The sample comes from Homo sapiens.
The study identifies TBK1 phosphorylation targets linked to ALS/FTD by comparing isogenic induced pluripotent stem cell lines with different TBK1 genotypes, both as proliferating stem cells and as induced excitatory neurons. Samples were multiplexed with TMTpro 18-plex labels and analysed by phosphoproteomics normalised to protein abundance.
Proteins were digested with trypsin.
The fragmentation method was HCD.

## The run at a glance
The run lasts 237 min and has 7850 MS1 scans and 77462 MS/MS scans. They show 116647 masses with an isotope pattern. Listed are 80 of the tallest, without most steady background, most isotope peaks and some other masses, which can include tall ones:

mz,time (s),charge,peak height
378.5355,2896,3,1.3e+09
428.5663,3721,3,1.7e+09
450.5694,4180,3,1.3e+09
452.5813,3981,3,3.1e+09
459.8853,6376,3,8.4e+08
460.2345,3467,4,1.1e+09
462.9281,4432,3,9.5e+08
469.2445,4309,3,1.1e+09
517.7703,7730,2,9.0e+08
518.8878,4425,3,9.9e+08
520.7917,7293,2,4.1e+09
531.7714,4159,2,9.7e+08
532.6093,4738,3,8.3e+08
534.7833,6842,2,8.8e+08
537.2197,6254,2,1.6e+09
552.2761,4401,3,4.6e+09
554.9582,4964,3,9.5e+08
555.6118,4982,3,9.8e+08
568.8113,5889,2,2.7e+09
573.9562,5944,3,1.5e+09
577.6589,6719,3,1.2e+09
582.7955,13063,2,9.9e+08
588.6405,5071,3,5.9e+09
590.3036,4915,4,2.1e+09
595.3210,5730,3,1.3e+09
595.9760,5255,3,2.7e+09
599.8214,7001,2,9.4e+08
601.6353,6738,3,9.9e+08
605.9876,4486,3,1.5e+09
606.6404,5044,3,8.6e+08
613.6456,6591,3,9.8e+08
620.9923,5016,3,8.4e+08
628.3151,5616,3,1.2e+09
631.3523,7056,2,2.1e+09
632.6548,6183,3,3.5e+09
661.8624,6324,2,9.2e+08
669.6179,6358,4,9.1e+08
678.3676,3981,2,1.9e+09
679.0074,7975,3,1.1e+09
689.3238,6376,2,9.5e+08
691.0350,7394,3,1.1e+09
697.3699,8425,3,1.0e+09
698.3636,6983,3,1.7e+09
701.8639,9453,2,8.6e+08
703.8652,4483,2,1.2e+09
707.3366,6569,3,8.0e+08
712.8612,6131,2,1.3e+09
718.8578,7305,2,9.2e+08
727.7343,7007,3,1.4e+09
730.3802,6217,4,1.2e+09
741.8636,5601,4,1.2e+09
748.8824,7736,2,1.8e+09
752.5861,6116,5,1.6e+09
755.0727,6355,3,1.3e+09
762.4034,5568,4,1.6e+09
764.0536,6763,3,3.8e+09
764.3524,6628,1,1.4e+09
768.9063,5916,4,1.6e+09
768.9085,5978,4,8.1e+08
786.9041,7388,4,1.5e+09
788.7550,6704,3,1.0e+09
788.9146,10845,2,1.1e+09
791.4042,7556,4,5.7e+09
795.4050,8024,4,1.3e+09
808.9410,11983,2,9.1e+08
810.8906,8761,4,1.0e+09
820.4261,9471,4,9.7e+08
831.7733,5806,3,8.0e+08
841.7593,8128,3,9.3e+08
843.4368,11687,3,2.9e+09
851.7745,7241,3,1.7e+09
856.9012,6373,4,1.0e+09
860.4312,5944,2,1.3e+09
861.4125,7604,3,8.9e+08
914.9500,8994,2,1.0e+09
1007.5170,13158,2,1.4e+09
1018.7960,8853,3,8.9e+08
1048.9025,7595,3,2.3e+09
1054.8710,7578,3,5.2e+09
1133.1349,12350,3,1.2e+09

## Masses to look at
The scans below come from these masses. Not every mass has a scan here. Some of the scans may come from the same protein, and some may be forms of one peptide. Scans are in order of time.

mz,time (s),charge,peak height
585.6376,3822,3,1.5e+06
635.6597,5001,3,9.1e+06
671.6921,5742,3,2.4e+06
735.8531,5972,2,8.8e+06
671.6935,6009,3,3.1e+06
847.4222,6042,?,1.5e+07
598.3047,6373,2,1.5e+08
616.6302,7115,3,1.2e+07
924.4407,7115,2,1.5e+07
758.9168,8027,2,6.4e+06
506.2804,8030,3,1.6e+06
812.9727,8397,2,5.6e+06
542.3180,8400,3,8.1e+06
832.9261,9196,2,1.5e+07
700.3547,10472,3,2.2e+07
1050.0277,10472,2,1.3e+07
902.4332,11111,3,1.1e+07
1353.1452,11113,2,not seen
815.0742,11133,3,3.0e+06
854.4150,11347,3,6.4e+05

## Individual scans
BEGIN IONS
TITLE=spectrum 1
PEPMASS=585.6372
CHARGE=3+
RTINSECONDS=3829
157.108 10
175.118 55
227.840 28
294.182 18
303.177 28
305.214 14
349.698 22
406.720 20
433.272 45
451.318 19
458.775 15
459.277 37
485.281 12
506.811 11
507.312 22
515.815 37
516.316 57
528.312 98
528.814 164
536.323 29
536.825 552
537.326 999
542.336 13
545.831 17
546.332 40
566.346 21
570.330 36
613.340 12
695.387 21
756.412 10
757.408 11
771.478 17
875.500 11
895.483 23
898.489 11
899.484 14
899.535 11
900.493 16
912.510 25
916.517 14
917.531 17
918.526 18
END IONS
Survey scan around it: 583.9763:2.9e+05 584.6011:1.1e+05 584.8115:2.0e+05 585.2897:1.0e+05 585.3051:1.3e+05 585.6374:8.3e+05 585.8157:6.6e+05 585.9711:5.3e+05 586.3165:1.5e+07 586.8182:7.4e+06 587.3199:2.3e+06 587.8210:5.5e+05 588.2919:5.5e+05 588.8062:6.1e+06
Matched peaks:
- 451.32: y1
- 566.35: y2
- 695.39: y3
- 433.27: b1
- 570.33: b2
- 349.70: b3^2
- 406.72: b4^2
- 542.34: a2
- 305.21: whole tag
Peptide call: [TMTpro]-QHQNTM[Oxidation]EDK[TMTpro]
Est. probability: 90%
Next best: none
From: DNA-dependent protein kinase catalytic subunit (PRKDC, P78527)

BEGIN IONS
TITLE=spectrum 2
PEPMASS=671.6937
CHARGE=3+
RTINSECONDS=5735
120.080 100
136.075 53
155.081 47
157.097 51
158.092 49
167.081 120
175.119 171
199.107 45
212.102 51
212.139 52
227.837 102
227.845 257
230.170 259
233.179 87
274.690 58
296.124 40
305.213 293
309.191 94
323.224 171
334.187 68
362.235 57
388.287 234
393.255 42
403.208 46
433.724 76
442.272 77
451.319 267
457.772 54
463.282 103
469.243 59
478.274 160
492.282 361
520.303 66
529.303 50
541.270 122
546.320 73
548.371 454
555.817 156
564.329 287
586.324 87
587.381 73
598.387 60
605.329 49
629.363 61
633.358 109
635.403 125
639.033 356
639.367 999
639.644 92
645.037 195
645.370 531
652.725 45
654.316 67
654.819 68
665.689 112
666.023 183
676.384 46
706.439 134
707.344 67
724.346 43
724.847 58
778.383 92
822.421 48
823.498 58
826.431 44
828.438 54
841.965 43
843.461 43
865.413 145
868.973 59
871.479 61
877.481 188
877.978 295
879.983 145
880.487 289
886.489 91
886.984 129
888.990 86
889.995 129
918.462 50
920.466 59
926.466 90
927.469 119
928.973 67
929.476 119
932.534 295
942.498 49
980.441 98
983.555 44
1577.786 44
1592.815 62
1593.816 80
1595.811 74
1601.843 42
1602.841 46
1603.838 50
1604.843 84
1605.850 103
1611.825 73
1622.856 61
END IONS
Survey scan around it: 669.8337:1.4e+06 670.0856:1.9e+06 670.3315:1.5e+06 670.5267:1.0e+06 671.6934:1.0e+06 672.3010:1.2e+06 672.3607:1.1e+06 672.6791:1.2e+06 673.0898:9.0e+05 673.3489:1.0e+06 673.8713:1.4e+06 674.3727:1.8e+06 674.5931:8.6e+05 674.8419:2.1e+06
Matched peaks:
- 451.32: y1
- 548.37: y2
- 274.69: y2^2
- 635.40: y3
- 706.44: y4
- 932.53: y6
- 362.24: b1
- 463.28: b2
- 564.33: b3
- 457.77: b6^2
- 541.27: b7^2
- 654.32: b9^2
- 676.38: y10-H3PO4^2
- 546.32: b3-H2O
- 983.56: b7-H3PO4
- 492.28: b7-H3PO4^2
- 605.33: b9-H3PO4^2
- 724.35: b11-H2O^2
- 639.03: prec-H3PO4^3
- 665.69: prec-H2O^3
- 666.02: prec-NH3^3
- 305.21: whole tag
- 654.82: b9^2 M+1
- 724.85: b11-H2O^2 M+1
Peptide call: [TMTpro]-GTTPPRS[Phospho]PEASPK[TMTpro]
Est. probability: 99%
Next best: none
From: Junctophilin-1 (JPH1, Q9HDC5)

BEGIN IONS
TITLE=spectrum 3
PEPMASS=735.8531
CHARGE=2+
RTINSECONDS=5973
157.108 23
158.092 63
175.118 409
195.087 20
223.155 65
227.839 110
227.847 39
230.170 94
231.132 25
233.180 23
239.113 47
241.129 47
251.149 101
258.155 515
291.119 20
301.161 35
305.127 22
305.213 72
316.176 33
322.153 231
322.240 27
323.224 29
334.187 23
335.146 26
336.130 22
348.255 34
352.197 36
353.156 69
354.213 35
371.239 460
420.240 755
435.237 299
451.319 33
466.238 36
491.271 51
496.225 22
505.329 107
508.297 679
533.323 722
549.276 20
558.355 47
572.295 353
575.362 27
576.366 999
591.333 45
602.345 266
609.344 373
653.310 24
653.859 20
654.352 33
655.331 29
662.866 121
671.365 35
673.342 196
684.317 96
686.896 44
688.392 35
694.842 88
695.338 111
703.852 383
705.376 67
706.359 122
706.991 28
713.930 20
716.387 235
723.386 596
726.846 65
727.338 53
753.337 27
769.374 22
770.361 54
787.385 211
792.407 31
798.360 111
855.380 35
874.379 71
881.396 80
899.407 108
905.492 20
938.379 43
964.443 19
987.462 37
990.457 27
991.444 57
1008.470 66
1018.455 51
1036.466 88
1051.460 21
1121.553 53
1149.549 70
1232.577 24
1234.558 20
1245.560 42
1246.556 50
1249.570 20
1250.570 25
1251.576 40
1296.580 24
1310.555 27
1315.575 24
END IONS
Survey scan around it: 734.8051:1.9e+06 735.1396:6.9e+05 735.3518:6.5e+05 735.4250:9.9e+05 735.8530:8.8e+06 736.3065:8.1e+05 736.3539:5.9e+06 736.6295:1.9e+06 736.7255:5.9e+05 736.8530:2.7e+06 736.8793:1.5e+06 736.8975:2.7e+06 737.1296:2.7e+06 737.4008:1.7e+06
Matched peaks:
- 175.12: y1
- 322.15: y2
- 435.24: y3
- 572.30: y4
- 673.34: y5
- 787.39: y6
- 938.38: y7
- 1051.46: y8
- 420.24: b1
- 533.32: b2
- 684.32: b3
- 798.36: b4
- 899.41: b5
- 1036.47: b6
- 1149.55: b7
- 1296.58: b8
- 157.11: y1-H2O
- 158.09: y1-NH3
- 258.16: y2-CH4SO
- 305.13: y2-NH3
- 371.24: y3-CH4SO
- 508.30: y4-CH4SO
- 609.34: y5-CH4SO
- 655.33: y5-H2O
- 723.39: y6-CH4SO
- 769.37: y6-H2O
- 770.36: y6-NH3
- 874.38: y7-CH4SO
- 987.46: y8-CH4SO
- 881.40: b5-H2O
- 1018.46: b6-H2O
- 505.33: a2
- 1008.47: a6
- 1121.55: a7
- 703.85: prec-CH4SO^2
- 726.85: prec-H2O^2
- 727.34: prec-NH3^2
- 334.19: int(THL-H2O)
- 335.15: int(NTH-H2O)
- 352.20: int(THL)
- 353.16: int(NTH)
- 466.24: int(NTHL)
- 305.21: whole tag
Peptide call: [TMTpro]-DLC[Trioxidation]NTHLM[Oxidation]R
Est. probability: 90%
Next best: none
From: DNA-dependent protein kinase catalytic subunit (PRKDC, P78527)

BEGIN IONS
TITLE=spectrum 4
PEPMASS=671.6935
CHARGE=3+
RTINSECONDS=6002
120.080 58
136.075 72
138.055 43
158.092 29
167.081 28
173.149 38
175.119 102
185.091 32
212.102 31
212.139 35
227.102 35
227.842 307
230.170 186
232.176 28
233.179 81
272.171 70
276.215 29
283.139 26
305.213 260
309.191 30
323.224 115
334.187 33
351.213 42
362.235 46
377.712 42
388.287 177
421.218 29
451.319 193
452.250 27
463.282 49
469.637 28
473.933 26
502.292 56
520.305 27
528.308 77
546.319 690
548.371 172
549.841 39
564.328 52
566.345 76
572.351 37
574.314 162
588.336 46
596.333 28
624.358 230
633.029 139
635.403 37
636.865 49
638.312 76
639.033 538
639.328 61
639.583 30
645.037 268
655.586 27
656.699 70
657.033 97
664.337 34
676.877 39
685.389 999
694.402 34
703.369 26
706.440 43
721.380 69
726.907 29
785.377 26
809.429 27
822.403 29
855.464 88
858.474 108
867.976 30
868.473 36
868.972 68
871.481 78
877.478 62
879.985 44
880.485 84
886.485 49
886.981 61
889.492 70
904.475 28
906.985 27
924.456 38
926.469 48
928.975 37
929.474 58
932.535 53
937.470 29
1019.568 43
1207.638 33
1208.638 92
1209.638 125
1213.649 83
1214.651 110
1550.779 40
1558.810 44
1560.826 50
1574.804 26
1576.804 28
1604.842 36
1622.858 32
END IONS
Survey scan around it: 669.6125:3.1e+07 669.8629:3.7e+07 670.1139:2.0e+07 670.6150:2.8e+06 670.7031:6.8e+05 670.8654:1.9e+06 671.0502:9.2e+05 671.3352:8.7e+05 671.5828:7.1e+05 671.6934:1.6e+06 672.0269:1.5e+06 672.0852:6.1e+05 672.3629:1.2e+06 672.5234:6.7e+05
The same precursor as scan 2, but 4 min later. A modification may sit on another residue here, which would move the fragments between the two sites. Recurring here: scan 2's b1, b2, y1, y2, y3, y4 and y6.
Matched peaks:
- 451.32: y1
- 548.37: y2
- 635.40: y3
- 706.44: y4
- 932.54: y6
- 1019.57: y7
- 588.34: y8^2
- 636.87: y9^2
- 685.39: y10^2
- 1550.78: y11
- 362.24: b1
- 463.28: b2
- 676.88: y10-NH3^2
- 726.91: y11-H3PO4^2
- 546.32: b3-H3PO4
- 639.03: prec-H3PO4^3
- 351.21: int(PPR)
- 664.34: int(PPRSPE)
- 305.21: whole tag
Peptide call: [TMTpro]-GTT[Phospho]PPRSPEASPK[TMTpro]
Est. probability: 99%
Next best: none
From: Junctophilin-1 (JPH1, Q9HDC5)

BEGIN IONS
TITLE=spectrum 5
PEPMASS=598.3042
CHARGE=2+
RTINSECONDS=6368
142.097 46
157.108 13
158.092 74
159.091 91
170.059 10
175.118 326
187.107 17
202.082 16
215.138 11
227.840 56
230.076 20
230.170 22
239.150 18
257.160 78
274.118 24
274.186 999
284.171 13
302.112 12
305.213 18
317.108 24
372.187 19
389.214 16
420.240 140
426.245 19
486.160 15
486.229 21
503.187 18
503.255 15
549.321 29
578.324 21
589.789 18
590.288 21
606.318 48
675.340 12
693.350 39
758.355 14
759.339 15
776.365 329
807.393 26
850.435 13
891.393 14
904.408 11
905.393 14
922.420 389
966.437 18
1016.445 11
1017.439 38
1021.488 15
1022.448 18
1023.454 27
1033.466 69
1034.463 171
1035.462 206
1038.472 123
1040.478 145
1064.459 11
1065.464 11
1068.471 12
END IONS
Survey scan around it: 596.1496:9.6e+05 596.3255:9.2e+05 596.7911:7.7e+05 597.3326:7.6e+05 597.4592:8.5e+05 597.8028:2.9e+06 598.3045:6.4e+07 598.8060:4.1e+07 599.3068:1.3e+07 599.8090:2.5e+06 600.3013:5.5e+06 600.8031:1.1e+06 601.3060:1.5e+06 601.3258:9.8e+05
Matched peaks:
- 175.12: y1
- 274.19: y2
- 389.21: y3
- 503.26: y4
- 590.29: y5
- 776.37: y6
- 420.24: b1
- 606.32: b2
- 693.35: b3
- 807.39: b4
- 922.42: b5
- 1021.49: b6
- 157.11: y1-H2O
- 158.09: y1-NH3
- 257.16: y2-NH3
- 372.19: y3-NH3
- 486.23: y4-NH3
- 758.36: y6-H2O
- 759.34: y6-NH3
- 675.34: b3-H2O
- 904.41: b5-H2O
- 905.39: b5-NH3
- 578.32: a2
- 589.79: prec-NH3^2
- 202.08: int(SN)
- 230.08: int(ND)
- 274.12: int(WS)
- 317.11: int(SND)
- 503.19: int(WSND)
- 159.09: immonium W
- 305.21: whole tag
Peptide call: [TMTpro]-DWSNDVR
Est. probability: 99%
Next best: none
From: DNA-dependent protein kinase catalytic subunit (PRKDC, P78527)

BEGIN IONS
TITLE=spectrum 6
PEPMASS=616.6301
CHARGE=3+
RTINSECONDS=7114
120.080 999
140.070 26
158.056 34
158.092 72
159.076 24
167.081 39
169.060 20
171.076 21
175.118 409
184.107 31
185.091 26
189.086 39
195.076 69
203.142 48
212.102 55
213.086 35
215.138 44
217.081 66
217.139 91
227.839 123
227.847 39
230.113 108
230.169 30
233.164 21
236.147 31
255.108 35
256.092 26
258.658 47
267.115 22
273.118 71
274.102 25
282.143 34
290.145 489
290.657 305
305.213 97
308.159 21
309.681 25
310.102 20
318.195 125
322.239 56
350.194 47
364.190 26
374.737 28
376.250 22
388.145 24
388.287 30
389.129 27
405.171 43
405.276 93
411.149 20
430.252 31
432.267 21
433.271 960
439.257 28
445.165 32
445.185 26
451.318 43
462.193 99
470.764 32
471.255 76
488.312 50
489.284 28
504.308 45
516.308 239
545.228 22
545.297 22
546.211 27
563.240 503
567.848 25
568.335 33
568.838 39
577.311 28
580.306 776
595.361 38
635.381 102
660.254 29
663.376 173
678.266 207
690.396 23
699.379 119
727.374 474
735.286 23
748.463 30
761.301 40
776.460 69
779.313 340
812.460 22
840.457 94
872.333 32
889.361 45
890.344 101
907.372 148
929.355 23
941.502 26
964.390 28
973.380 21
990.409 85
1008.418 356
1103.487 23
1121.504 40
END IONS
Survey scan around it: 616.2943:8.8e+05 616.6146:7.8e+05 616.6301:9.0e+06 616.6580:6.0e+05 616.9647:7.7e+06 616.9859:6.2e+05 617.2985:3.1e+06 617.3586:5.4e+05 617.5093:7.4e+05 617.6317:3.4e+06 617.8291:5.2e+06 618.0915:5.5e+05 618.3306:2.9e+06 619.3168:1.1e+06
Matched peaks:
- 175.12: y1
- 290.15: y2
- 405.17: y3
- 462.19: y4
- 563.24: y5
- 678.27: y6
- 779.31: y7
- 907.37: y8
- 1008.42: y9
- 1121.50: y10
- 433.27: b1
- 580.31: b2
- 727.37: b3
- 840.46: b4
- 941.50: b5
- 158.09: y1-NH3
- 273.12: y2-NH3
- 388.15: y3-NH3
- 445.17: y4-NH3
- 545.23: y5-H2O
- 546.21: y5-NH3
- 660.25: y6-H2O
- 761.30: y7-H2O
- 889.36: y8-H2O
- 890.34: y8-NH3
- 445.19: y8-H2O^2
- 990.41: y9-H2O
- 1103.49: y10-H2O
- 516.31: b2-CH4SO
- 663.38: b3-CH4SO
- 776.46: b4-CH4SO
- 405.28: a1
- 699.38: a3
- 812.46: a4
- 159.08: int(TG)
- 189.09: int(TD-CO)
- 212.10: int(TQ-H2O)
- 215.14: int(LT)
- 217.08: int(TD)
- 230.11: int(TQ)
- 256.09: int(DTG-H2O)
- 274.10: int(DTG)
- 389.13: int(DTGD)
- 120.08: immonium F
- 305.21: whole tag
Peptide call: [TMTpro]-QM[Oxidation]FLTQTDTGDDR
Est. probability: 99%
Next best: none
From: DNA-dependent protein kinase catalytic subunit (PRKDC, P78527)

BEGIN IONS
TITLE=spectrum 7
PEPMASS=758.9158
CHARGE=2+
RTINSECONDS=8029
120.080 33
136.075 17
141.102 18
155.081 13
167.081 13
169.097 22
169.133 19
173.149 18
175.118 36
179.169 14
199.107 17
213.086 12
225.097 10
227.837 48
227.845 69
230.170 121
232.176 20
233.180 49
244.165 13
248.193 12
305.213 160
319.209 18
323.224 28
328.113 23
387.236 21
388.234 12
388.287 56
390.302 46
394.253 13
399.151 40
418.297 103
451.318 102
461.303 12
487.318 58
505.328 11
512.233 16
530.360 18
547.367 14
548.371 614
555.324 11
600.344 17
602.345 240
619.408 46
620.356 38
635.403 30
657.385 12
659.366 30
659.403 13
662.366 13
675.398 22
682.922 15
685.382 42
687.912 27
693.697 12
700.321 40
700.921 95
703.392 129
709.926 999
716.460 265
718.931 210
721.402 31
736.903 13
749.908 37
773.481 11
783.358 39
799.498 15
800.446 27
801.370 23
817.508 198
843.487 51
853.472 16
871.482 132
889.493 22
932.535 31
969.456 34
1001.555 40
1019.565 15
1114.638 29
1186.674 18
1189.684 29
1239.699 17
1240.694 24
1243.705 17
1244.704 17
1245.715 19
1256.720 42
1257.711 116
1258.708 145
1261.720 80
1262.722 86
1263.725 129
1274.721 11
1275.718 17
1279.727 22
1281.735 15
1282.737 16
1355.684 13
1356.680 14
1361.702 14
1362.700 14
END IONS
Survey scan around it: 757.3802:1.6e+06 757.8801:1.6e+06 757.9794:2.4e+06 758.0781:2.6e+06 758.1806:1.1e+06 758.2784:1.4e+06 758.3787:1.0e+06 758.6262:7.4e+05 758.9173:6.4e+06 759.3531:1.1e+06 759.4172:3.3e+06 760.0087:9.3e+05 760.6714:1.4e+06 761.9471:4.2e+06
Matched peaks:
- 451.32: y1
- 548.37: y2
- 619.41: y3
- 716.46: y4
- 817.51: y5
- 932.54: y6
- 418.30: b1
- 700.32: b3
- 801.37: b4
- 969.46: b6
- 530.36: y2-H2O
- 799.50: y5-H2O
- 1001.56: y7-H3PO4
- 487.32: b2-H3PO4
- 602.35: b3-H3PO4
- 703.39: b4-H3PO4
- 783.36: b4-H2O
- 800.45: b5-H3PO4
- 871.48: b6-H3PO4
- 390.30: a1
- 709.93: prec-H3PO4^2
- 749.91: prec-H2O^2
- 141.10: int(PA-CO)
- 169.10: int(PA)
- 199.11: int(TP)
- 305.21: whole tag
Peptide call: [TMTpro]-LS[Phospho]DTPAPK[TMTpro]
Est. probability: 98%
Next best: none
From: INO80 complex subunit E (INO80E, Q8NBZ0)

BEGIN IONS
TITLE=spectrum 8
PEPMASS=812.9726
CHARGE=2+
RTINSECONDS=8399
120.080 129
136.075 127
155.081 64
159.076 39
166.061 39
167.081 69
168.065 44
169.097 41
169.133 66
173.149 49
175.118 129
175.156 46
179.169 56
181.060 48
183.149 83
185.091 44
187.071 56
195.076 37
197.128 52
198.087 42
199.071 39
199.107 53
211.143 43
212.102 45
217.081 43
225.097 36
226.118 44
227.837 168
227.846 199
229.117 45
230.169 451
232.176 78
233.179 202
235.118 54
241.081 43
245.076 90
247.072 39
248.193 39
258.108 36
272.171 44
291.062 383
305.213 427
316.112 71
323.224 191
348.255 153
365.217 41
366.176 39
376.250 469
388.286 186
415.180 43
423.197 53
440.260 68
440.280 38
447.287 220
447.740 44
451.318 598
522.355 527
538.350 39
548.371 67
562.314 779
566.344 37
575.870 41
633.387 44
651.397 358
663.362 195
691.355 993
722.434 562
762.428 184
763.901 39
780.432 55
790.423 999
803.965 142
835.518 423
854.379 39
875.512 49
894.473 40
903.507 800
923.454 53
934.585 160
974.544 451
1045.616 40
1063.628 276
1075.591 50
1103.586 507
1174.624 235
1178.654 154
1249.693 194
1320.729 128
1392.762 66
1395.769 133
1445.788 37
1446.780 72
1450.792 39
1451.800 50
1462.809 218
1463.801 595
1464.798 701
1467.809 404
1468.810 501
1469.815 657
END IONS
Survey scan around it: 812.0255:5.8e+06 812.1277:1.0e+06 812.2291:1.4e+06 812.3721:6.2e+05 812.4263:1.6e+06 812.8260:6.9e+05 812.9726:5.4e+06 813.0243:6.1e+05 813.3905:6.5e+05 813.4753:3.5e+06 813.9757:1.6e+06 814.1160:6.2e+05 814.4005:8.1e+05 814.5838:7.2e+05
Matched peaks:
- 451.32: y1
- 522.36: y2
- 651.40: y3
- 722.43: y4
- 835.52: y5
- 934.59: y6
- 1063.63: y7
- 1178.65: y8
- 1249.69: y9
- 376.25: b1
- 447.29: b2
- 562.31: b3
- 691.36: b4
- 790.42: b5
- 903.51: b6
- 974.54: b7
- 1103.59: b8
- 1174.62: b9
- 633.39: y3-H2O
- 1045.62: y7-H2O
- 348.26: a1
- 663.36: a4
- 762.43: a5
- 875.51: a6
- 1075.59: a8
- 803.97: prec-H2O^2
- 159.08: int(AD-CO)
- 187.07: int(AD)
- 217.08: int(DE-CO)
- 229.12: int(EV)
- 245.08: int(DE)
- 316.11: int(ADE)
- 415.18: int(ADEV)
- 305.21: whole tag
Peptide call: [TMTpro]-AADEVLAEAK[TMTpro]
Est. probability: 99%
Next best: none
From: Parafibromin (CDC73, Q6P1J9)

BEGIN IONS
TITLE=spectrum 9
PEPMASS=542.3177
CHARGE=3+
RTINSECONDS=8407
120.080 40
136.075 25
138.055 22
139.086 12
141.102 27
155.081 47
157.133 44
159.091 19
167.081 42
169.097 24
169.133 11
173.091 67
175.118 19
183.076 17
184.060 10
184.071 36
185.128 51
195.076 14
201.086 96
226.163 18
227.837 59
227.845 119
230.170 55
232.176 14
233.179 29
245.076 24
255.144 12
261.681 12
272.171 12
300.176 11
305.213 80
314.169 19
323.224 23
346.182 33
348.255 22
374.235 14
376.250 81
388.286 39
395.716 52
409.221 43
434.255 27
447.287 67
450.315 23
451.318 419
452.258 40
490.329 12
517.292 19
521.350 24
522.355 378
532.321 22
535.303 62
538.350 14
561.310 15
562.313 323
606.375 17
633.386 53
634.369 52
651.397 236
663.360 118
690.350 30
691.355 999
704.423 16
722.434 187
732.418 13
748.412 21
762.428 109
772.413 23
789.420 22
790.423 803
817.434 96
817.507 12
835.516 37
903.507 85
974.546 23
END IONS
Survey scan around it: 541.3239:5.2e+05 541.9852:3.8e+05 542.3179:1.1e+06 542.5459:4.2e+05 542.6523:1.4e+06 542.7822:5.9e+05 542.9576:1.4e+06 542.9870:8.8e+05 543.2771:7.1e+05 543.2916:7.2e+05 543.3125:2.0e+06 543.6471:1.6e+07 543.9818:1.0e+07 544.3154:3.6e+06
Same neutral mass as scan 8, in a different charge state and at about the same time. Shared peaks include that scan's b5, b6, b7, y1, y2, y3, y4 and y5.
Matched peaks:
- 451.32: y1
- 226.16: y1^2
- 522.36: y2
- 261.68: y2^2
- 651.40: y3
- 722.43: y4
- 835.52: y5
- 532.32: y7^2
- 376.25: b1
- 447.29: b2
- 562.31: b3
- 691.36: b4
- 790.42: b5
- 903.51: b6
- 974.55: b7
- 633.39: y3-H2O
- 634.37: y3-NH3
- 704.42: y4-H2O
- 817.51: y5-H2O
- 772.41: b5-H2O
- 348.26: a1
- 663.36: a4
- 762.43: a5
- 157.13: int(LA-CO)
- 173.09: int(AE-CO)
- 183.08: int(AE-H2O)
- 185.13: int(LA)
- 201.09: int(AE)
- 245.08: int(DE)
- 314.17: int(LAE)
- 305.21: whole tag
Peptide call: [TMTpro]-AADEVLAEAK[TMTpro]
Est. probability: 99%
Next best: none
From: Parafibromin (CDC73, Q6P1J9)

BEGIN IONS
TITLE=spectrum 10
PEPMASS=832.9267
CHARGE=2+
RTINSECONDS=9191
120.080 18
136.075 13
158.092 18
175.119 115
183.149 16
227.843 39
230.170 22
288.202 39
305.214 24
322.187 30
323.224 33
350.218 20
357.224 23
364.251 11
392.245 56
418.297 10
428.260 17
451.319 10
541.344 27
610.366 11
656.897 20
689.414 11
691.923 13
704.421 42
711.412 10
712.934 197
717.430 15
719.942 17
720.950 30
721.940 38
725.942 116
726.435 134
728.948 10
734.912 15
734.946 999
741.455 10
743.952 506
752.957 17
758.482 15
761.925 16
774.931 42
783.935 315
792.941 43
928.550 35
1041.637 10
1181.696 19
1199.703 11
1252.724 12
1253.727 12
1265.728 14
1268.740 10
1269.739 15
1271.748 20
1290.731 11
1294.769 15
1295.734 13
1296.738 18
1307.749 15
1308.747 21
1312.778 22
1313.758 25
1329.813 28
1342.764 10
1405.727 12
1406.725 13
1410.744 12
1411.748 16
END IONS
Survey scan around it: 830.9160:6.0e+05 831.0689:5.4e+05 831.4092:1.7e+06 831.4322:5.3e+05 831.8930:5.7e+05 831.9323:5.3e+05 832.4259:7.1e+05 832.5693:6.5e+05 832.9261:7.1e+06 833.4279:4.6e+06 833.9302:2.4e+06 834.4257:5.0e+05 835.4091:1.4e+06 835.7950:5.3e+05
Matched peaks:
- 175.12: y1
- 288.20: y2
- 392.25: b1
- 758.48: b4
- 158.09: y1-NH3
- 357.22: y3-H3PO4
- 428.26: y4-H3PO4
- 541.34: y5-H3PO4
- 741.46: b4-NH3
- 928.55: b6-H3PO4
- 1041.64: b7-H3PO4
- 364.25: a1
- 783.94: prec-H3PO4^2
- 305.21: whole tag
Peptide call: [TMTpro]-SPLRTS[Phospho]LAS[Phospho]LR
Est. probability: 65%
Next best: [TMTpro]-SPLRT[Phospho]SLAS[Phospho]LR (prob. 35%)
From: Junctophilin-1 (JPH1, Q9HDC5)

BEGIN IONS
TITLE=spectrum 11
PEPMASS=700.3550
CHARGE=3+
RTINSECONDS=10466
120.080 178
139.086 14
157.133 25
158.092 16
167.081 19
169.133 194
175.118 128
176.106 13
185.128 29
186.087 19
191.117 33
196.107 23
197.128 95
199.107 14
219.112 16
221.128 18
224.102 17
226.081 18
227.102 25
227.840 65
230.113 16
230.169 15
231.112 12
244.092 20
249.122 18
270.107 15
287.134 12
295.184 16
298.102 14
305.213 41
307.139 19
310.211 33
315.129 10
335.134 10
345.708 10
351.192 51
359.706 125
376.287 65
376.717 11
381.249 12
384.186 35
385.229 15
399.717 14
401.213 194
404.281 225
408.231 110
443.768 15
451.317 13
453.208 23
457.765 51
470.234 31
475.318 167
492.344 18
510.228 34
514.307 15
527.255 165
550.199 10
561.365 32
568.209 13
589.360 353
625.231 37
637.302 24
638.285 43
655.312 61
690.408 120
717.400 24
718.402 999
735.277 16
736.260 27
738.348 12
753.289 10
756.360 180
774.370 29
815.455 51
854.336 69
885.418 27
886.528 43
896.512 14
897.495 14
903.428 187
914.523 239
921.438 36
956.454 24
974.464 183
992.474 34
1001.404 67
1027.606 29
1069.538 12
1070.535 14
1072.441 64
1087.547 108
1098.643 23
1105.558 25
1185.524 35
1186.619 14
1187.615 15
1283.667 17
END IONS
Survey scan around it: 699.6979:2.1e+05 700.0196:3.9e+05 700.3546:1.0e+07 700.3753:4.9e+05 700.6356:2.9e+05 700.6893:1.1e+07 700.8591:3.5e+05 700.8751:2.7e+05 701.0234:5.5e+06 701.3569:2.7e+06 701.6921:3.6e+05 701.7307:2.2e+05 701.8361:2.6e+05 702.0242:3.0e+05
Matched peaks:
- 175.12: y1
- 401.21: y3
- 568.21: y4
- 625.23: y5
- 753.29: y6
- 854.34: y7
- 1001.40: y8
- 1072.44: y9
- 1185.52: y10
- 404.28: b1
- 475.32: b2
- 589.36: b3
- 718.40: b4
- 815.46: b5
- 914.52: b6
- 1027.61: b7
- 1098.64: b8
- 158.09: y1-NH3
- 287.13: y2-NH3
- 384.19: y3-NH3
- 470.23: y4-H3PO4
- 550.20: y4-H2O
- 527.26: y5-H3PO4
- 655.31: y6-H3PO4
- 735.28: y6-H2O
- 736.26: y6-NH3
- 756.36: y7-H3PO4
- 903.43: y8-H3PO4
- 974.46: y9-H3PO4
- 1087.55: y10-H3PO4
- 1186.62: y11-H3PO4
- 1283.67: y12-H3PO4
- 896.51: b6-H2O
- 897.50: b6-NH3
- 376.29: a1
- 561.37: a3
- 690.41: a4
- 886.53: a6
- 157.13: int(LA-CO)
- 169.13: int(PV-CO)
- 185.13: int(LA)
- 186.09: int(AN)
- 191.12: int(AF-CO)
- 197.13: int(PV)
- 199.11: int(EP-CO)
- 219.11: int(AF)
- 221.13: int(FT-CO)
- 226.08: int(NE-H2O)
- 227.10: int(EP)
- 230.11: int(TQ)
- 231.11: int(FT-H2O)
- 244.09: int(NE)
- 249.12: int(FT)
- 310.21: int(PVL)
- 315.13: int(ANE)
- 381.25: int(PVLA)
- 120.08: immonium F
- 305.21: whole tag
- 1187.62: y11-H3PO4 M+1
Peptide call: [TMTpro]-VANEPVLAFTQGS[Phospho]PER
Est. probability: 99%
Next best: none
From: Delta-1-pyrroline-5-carboxylate dehydrogenase, mitochondrial (ALDH4A1, P30038)

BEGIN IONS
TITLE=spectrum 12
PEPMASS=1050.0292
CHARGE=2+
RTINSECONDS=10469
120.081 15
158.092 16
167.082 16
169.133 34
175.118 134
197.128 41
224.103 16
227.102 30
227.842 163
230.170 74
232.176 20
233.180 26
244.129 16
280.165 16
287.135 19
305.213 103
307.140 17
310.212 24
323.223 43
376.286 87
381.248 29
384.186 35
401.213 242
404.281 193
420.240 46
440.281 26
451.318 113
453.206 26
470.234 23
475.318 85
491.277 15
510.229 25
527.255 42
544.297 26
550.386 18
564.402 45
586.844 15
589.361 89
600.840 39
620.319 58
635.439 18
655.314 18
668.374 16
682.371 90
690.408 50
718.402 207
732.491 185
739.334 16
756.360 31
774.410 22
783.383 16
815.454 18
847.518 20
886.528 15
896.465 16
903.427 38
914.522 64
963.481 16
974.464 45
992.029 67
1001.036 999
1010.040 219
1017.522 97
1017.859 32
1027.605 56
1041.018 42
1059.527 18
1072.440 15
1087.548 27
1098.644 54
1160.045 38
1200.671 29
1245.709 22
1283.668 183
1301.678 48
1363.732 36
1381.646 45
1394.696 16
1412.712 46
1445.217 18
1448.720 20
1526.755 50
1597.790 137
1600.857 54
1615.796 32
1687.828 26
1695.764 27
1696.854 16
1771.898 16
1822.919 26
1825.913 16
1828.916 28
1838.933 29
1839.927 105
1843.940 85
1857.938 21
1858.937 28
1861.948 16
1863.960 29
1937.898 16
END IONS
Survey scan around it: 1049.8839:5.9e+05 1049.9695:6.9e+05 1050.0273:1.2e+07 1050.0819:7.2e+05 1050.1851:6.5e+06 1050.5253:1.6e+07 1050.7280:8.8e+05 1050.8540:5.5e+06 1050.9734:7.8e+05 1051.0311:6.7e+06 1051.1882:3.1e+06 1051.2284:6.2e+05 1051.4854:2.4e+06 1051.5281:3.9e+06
Same neutral mass as scan 11, in a different charge state and at about the same time. Recurring here: scan 11's b4, b5, b6, b7, b8, y1, y3 and y9.
Matched peaks:
- 175.12: y1
- 401.21: y3
- 1072.44: y9
- 1381.65: y12
- 1695.76: y15
- 404.28: b1
- 475.32: b2
- 589.36: b3
- 718.40: b4
- 815.45: b5
- 914.52: b6
- 1027.61: b7
- 1098.64: b8
- 1245.71: b9
- 158.09: y1-NH3
- 287.14: y2-NH3
- 384.19: y3-NH3
- 470.23: y4-H3PO4
- 527.26: y5-H3PO4
- 655.31: y6-H3PO4
- 756.36: y7-H3PO4
- 903.43: y8-H3PO4
- 974.46: y9-H3PO4
- 1087.55: y10-H3PO4
- 1283.67: y12-H3PO4
- 1412.71: y13-H3PO4
- 1526.76: y14-H3PO4
- 1597.79: y15-H3PO4
- 1600.86: b13-H3PO4
- 376.29: a1
- 690.41: a4
- 886.53: a6
- 1001.04: prec-H3PO4^2
- 1041.02: prec-H2O^2
- 169.13: int(PV-CO)
- 197.13: int(PV)
- 227.10: int(EP)
- 310.21: int(PVL)
- 381.25: int(PVLA)
- 120.08: immonium F
- 305.21: whole tag
Peptide call: [TMTpro]-VANEPVLAFTQGS[Phospho]PER
Est. probability: 99%
Next best: none
From: Delta-1-pyrroline-5-carboxylate dehydrogenase, mitochondrial (ALDH4A1, P30038)

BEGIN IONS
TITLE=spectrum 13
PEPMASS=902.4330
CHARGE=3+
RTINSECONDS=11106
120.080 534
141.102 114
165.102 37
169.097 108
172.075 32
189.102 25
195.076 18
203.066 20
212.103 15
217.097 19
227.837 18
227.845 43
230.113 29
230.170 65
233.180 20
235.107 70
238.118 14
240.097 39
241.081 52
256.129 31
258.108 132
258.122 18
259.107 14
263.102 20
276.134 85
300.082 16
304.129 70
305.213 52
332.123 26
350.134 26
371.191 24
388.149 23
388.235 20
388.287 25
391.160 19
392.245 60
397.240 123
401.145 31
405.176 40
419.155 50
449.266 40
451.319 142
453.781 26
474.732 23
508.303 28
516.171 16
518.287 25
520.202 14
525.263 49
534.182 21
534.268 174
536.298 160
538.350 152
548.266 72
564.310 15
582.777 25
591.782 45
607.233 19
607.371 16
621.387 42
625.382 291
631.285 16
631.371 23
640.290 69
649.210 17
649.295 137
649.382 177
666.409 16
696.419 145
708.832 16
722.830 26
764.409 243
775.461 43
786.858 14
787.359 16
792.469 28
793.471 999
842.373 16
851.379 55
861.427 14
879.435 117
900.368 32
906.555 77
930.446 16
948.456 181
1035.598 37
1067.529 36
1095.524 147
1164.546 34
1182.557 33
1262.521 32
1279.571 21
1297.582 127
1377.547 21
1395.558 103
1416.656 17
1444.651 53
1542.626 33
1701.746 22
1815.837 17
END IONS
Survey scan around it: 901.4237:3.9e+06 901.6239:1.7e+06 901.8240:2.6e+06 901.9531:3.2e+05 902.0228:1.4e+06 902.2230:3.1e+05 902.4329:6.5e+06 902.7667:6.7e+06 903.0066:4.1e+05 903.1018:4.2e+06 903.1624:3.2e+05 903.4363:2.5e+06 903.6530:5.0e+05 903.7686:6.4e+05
Matched peaks:
- 451.32: y1
- 538.35: y2
- 625.38: y3
- 696.42: y4
- 793.47: y5
- 397.24: y5^2
- 906.56: y6
- 453.78: y6^2
- 1035.60: y7
- 392.25: b1
- 449.27: b2
- 536.30: b3
- 649.38: b4
- 764.41: b5
- 879.44: b6
- 1395.56: b10
- 1542.63: b11
- 607.37: y3-H2O
- 775.46: y5-H2O
- 388.24: y5-H2O^2
- 518.29: b3-H2O
- 631.37: b4-H2O
- 861.43: b6-H2O
- 948.46: b7-H3PO4
- 1095.52: b8-H3PO4
- 1182.56: b9-H3PO4
- 1262.52: b9-H2O
- 1297.58: b10-H3PO4
- 1377.55: b10-H2O
- 1444.65: b11-H3PO4
- 1701.75: b13-H3PO4
- 508.30: a3
- 621.39: a4
- 141.10: int(PA-CO)
- 169.10: int(PA)
- 203.07: int(SD)
- 217.10: int(FS-H2O)
- 230.11: int(QE-CO)
- 235.11: int(FS)
- 238.12: int(PAS-H2O)
- 240.10: int(QE-H2O)
- 256.13: int(PAS)
- 258.11: int(QE)
- 263.10: int(DF)
- 276.13: int(FQ)
- 332.12: int(FSD-H2O)
- 350.13: int(FSD)
- 371.19: int(QEL)
- 391.16: int(DFQ)
- 405.18: int(FQE)
- 520.20: int(DFQE)
- 120.08: immonium F
- 305.21: whole tag
Peptide call: [TMTpro]-SGSLDDS[Phospho]FSDFQELPASSK[TMTpro]
Est. probability: 99%
Next best: none
From: Synergin gamma (SYNRG, Q9UMZ2)

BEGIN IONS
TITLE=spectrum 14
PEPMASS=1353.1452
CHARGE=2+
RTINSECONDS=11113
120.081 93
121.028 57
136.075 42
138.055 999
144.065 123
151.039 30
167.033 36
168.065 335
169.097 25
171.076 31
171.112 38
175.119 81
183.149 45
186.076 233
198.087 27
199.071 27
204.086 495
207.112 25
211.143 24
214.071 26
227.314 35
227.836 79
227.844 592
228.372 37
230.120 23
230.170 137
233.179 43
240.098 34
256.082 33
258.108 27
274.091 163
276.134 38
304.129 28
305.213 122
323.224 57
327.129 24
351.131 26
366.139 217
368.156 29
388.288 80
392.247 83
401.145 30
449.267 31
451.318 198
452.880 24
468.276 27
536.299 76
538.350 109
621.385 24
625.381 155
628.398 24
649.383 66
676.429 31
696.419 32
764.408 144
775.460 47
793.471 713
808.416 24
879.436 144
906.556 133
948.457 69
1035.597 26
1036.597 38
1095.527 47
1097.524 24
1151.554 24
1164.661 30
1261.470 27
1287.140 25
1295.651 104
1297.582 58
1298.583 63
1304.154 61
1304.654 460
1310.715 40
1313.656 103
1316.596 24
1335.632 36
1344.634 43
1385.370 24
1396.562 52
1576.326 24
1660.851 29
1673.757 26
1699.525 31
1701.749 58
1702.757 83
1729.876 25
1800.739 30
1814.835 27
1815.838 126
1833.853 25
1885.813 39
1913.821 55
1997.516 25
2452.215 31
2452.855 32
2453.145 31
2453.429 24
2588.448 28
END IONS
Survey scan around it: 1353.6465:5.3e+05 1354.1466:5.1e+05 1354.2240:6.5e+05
The same neutral mass as scan 13, in a different charge state and at about the same time. Recurring here: scan 13's b6, y1, y2, y3, y4, y5, y6 and y7.
Matched peaks:
- 451.32: y1
- 538.35: y2
- 625.38: y3
- 696.42: y4
- 793.47: y5
- 906.56: y6
- 1035.60: y7
- 1310.72: y9
- 392.25: b1
- 449.27: b2
- 536.30: b3
- 649.38: b4
- 764.41: b5
- 879.44: b6
- 775.46: y5-H2O
- 948.46: b7-H3PO4
- 1095.53: b8-H3PO4
- 1297.58: b10-H3PO4
- 1701.75: b13-H3PO4
- 1814.84: b14-H3PO4
- 621.39: a4
- 1304.15: prec-H3PO4^2
- 1344.63: prec-NH3^2
- 120.08: immonium F
- 305.21: whole tag
- 1298.58: b10-H3PO4 M+1
- 1702.76: b13-H3PO4 M+1
Peptide call: [TMTpro]-SGSLDDS[Phospho]FSDFQELPASSK[TMTpro]
Est. probability: 75%
Next best: [TMTpro]-SGSLDDSFS[Phospho]DFQELPASSK[TMTpro] (prob. 25%)
From: Synergin gamma (SYNRG, Q9UMZ2)

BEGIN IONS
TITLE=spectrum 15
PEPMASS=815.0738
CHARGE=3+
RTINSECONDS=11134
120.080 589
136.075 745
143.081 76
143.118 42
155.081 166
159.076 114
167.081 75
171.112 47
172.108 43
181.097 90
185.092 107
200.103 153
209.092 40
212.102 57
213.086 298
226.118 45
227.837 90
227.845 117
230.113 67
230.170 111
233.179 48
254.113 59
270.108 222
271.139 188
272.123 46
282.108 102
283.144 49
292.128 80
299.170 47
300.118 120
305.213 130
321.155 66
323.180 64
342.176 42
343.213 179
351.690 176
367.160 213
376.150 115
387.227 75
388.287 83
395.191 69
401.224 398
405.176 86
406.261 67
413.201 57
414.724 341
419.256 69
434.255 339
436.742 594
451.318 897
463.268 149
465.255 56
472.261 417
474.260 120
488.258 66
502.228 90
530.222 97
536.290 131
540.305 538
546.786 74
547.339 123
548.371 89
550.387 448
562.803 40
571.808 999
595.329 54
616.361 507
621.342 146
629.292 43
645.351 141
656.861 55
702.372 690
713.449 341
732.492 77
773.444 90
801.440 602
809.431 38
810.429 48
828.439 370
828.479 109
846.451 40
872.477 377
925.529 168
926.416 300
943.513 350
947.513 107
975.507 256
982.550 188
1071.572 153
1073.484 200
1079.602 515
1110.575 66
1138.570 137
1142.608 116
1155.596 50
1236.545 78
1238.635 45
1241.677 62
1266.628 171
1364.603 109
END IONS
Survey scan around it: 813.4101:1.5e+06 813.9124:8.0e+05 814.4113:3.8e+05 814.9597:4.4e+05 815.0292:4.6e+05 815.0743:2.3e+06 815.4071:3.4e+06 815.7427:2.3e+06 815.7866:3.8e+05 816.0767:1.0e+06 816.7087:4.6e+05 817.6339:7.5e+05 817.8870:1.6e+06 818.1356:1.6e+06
Matched peaks:
- 451.32: y1
- 550.39: y2
- 713.45: y3
- 828.48: y4
- 925.53: y5
- 463.27: y5^2
- 982.55: y6
- 1079.60: y7
- 540.31: y7^2
- 434.26: b1
- 547.34: b2
- 926.42: b5
- 1073.48: b6
- 1236.55: b7
- 1364.60: b8
- 595.33: y8-H2O^2
- 616.36: b3-H3PO4
- 828.44: b5-H3PO4
- 975.51: b6-H3PO4
- 1138.57: b7-H3PO4
- 1266.63: b8-H3PO4
- 406.26: a1
- 155.08: int(PG)
- 185.09: int(PD-CO)
- 213.09: int(PD)
- 226.12: int(QP)
- 270.11: int(GPD)
- 292.13: int(YQ)
- 367.16: int(PGPD)
- 376.15: int(PDY)
- 530.22: int(PGPDY)
- 629.29: int(PGPDYV)
- 120.08: immonium F
- 136.08: immonium Y
- 305.21: whole tag
Peptide call: [TMTpro]-ELS[Phospho]PDFYQPGPDYVK[TMTpro]
Est. probability: 99%
Next best: none
From: Junctophilin-1 (JPH1, Q9HDC5)

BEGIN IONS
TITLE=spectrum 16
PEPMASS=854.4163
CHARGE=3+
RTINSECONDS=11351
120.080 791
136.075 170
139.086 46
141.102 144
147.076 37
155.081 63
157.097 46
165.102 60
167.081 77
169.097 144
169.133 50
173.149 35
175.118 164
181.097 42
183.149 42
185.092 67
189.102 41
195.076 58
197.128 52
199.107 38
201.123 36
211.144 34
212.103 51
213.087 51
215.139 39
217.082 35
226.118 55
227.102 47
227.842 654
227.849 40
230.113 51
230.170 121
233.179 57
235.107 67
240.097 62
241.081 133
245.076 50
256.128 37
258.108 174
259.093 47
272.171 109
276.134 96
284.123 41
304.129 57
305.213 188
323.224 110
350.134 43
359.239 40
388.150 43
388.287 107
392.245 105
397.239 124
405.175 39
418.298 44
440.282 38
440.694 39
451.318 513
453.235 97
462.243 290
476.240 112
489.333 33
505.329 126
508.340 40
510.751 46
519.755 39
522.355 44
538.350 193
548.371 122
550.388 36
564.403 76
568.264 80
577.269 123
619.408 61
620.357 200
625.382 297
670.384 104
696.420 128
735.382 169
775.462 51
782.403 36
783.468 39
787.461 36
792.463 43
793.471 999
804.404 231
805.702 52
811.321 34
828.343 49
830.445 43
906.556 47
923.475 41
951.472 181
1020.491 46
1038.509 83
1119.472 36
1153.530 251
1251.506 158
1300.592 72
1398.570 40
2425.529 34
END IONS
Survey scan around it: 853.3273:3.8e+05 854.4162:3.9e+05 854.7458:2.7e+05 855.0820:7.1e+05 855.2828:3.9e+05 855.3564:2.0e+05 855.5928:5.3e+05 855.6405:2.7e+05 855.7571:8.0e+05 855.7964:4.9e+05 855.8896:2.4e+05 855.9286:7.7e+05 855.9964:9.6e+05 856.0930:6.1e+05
Compared with scan 13, the neutral mass is about 144.05 Da lighter. Shared peaks include that scan's b1, y1, y2, y3, y4, y5, y5^2 and y6. Moved by the same mass: scan 13's b4 to 505.33 (b2 here), b5 to 620.36 (b3 here), b6 to 735.38 (b4 here), b10 to 1251.51 (b8 here), b11 to 1398.57 (b9 here).
Matched peaks:
- 451.32: y1
- 538.35: y2
- 625.38: y3
- 696.42: y4
- 793.47: y5
- 397.24: y5^2
- 906.56: y6
- 392.25: b1
- 505.33: b2
- 620.36: b3
- 735.38: b4
- 1251.51: b8
- 1398.57: b9
- 775.46: y5-H2O
- 804.40: b5-H3PO4
- 951.47: b6-H3PO4
- 1038.51: b7-H3PO4
- 1153.53: b8-H3PO4
- 1300.59: b9-H3PO4
- 141.10: int(PA-CO)
- 169.10: int(PA)
- 183.15: int(LP-CO)
- 211.14: int(LP)
- 230.11: int(QE-CO)
- 235.11: int(FS)
- 240.10: int(QE-H2O)
- 256.13: int(PAS)
- 258.11: int(QE)
- 276.13: int(FQ)
- 350.13: int(FSD)
- 405.18: int(FQE)
- 120.08: immonium F
- 305.21: whole tag
Peptide call: [TMTpro]-SLDDS[Phospho]FSDFQELPASSK[TMTpro]
Est. probability: 98%
Next best: none
From: Synergin gamma (SYNRG, Q9UMZ2)

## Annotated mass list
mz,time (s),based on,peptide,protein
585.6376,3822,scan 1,[TMTpro]-QHQNTM[Oxidation]EDK[TMTpro],PRKDC
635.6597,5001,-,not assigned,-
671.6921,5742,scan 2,[TMTpro]-GTTPPRS[Phospho]PEASPK[TMTpro],JPH1
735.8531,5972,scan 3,[TMTpro]-DLC[Trioxidation]NTHLM[Oxidation]R,PRKDC
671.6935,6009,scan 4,[TMTpro]-GTT[Phospho]PPRSPEASPK[TMTpro],JPH1
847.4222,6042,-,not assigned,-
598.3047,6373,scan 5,[TMTpro]-DWSNDVR,PRKDC
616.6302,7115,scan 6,[TMTpro]-QM[Oxidation]FLTQTDTGDDR,PRKDC
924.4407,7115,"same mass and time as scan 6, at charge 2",[TMTpro]-QM[Oxidation]FLTQTDTGDDR,PRKDC
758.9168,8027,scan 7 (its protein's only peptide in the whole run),[TMTpro]-LS[Phospho]DTPAPK[TMTpro],INO80E (rests on one peptide)
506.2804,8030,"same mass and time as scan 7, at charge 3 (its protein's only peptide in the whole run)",[TMTpro]-LS[Phospho]DTPAPK[TMTpro],INO80E (rests on one peptide)
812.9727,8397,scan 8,[TMTpro]-AADEVLAEAK[TMTpro],CDC73
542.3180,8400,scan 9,[TMTpro]-AADEVLAEAK[TMTpro],CDC73
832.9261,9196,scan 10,[TMTpro]-SPLRTS[Phospho]LAS[Phospho]LR (site uncertain),JPH1
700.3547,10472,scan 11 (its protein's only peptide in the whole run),[TMTpro]-VANEPVLAFTQGS[Phospho]PER,ALDH4A1 (rests on one peptide)
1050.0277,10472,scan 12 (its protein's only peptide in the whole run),[TMTpro]-VANEPVLAFTQGS[Phospho]PER,ALDH4A1 (rests on one peptide)
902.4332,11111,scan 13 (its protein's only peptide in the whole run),[TMTpro]-SGSLDDS[Phospho]FSDFQELPASSK[TMTpro],SYNRG (rests on one peptide)
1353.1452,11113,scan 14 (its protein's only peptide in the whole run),[TMTpro]-SGSLDDS[Phospho]FSDFQELPASSK[TMTpro] (site uncertain),SYNRG (rests on one peptide)
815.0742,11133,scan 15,[TMTpro]-ELS[Phospho]PDFYQPGPDYVK[TMTpro],JPH1
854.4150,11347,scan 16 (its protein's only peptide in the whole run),[TMTpro]-SLDDS[Phospho]FSDFQELPASSK[TMTpro],SYNRG (rests on one peptide)

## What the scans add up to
- Scans 1, 3, 5 and 6: 4 peptides of DNA-dependent protein kinase catalytic subunit (PRKDC, P78527). These scans cover residues 394-406, 1362-1370, 2351-2359 and 3587-3593 of its 4128 residues.
- Scans 2, 4, 10 and 15: 3 peptides of Junctophilin-1 (JPH1, Q9HDC5). These scans cover residues 157-167, 411-425 and 459-471 of its 661 residues.
- Scans 13, 14 and 16: 2 peptides of Synergin gamma (SYNRG, Q9UMZ2). These scans cover residues 467-485 of its 1314 residues.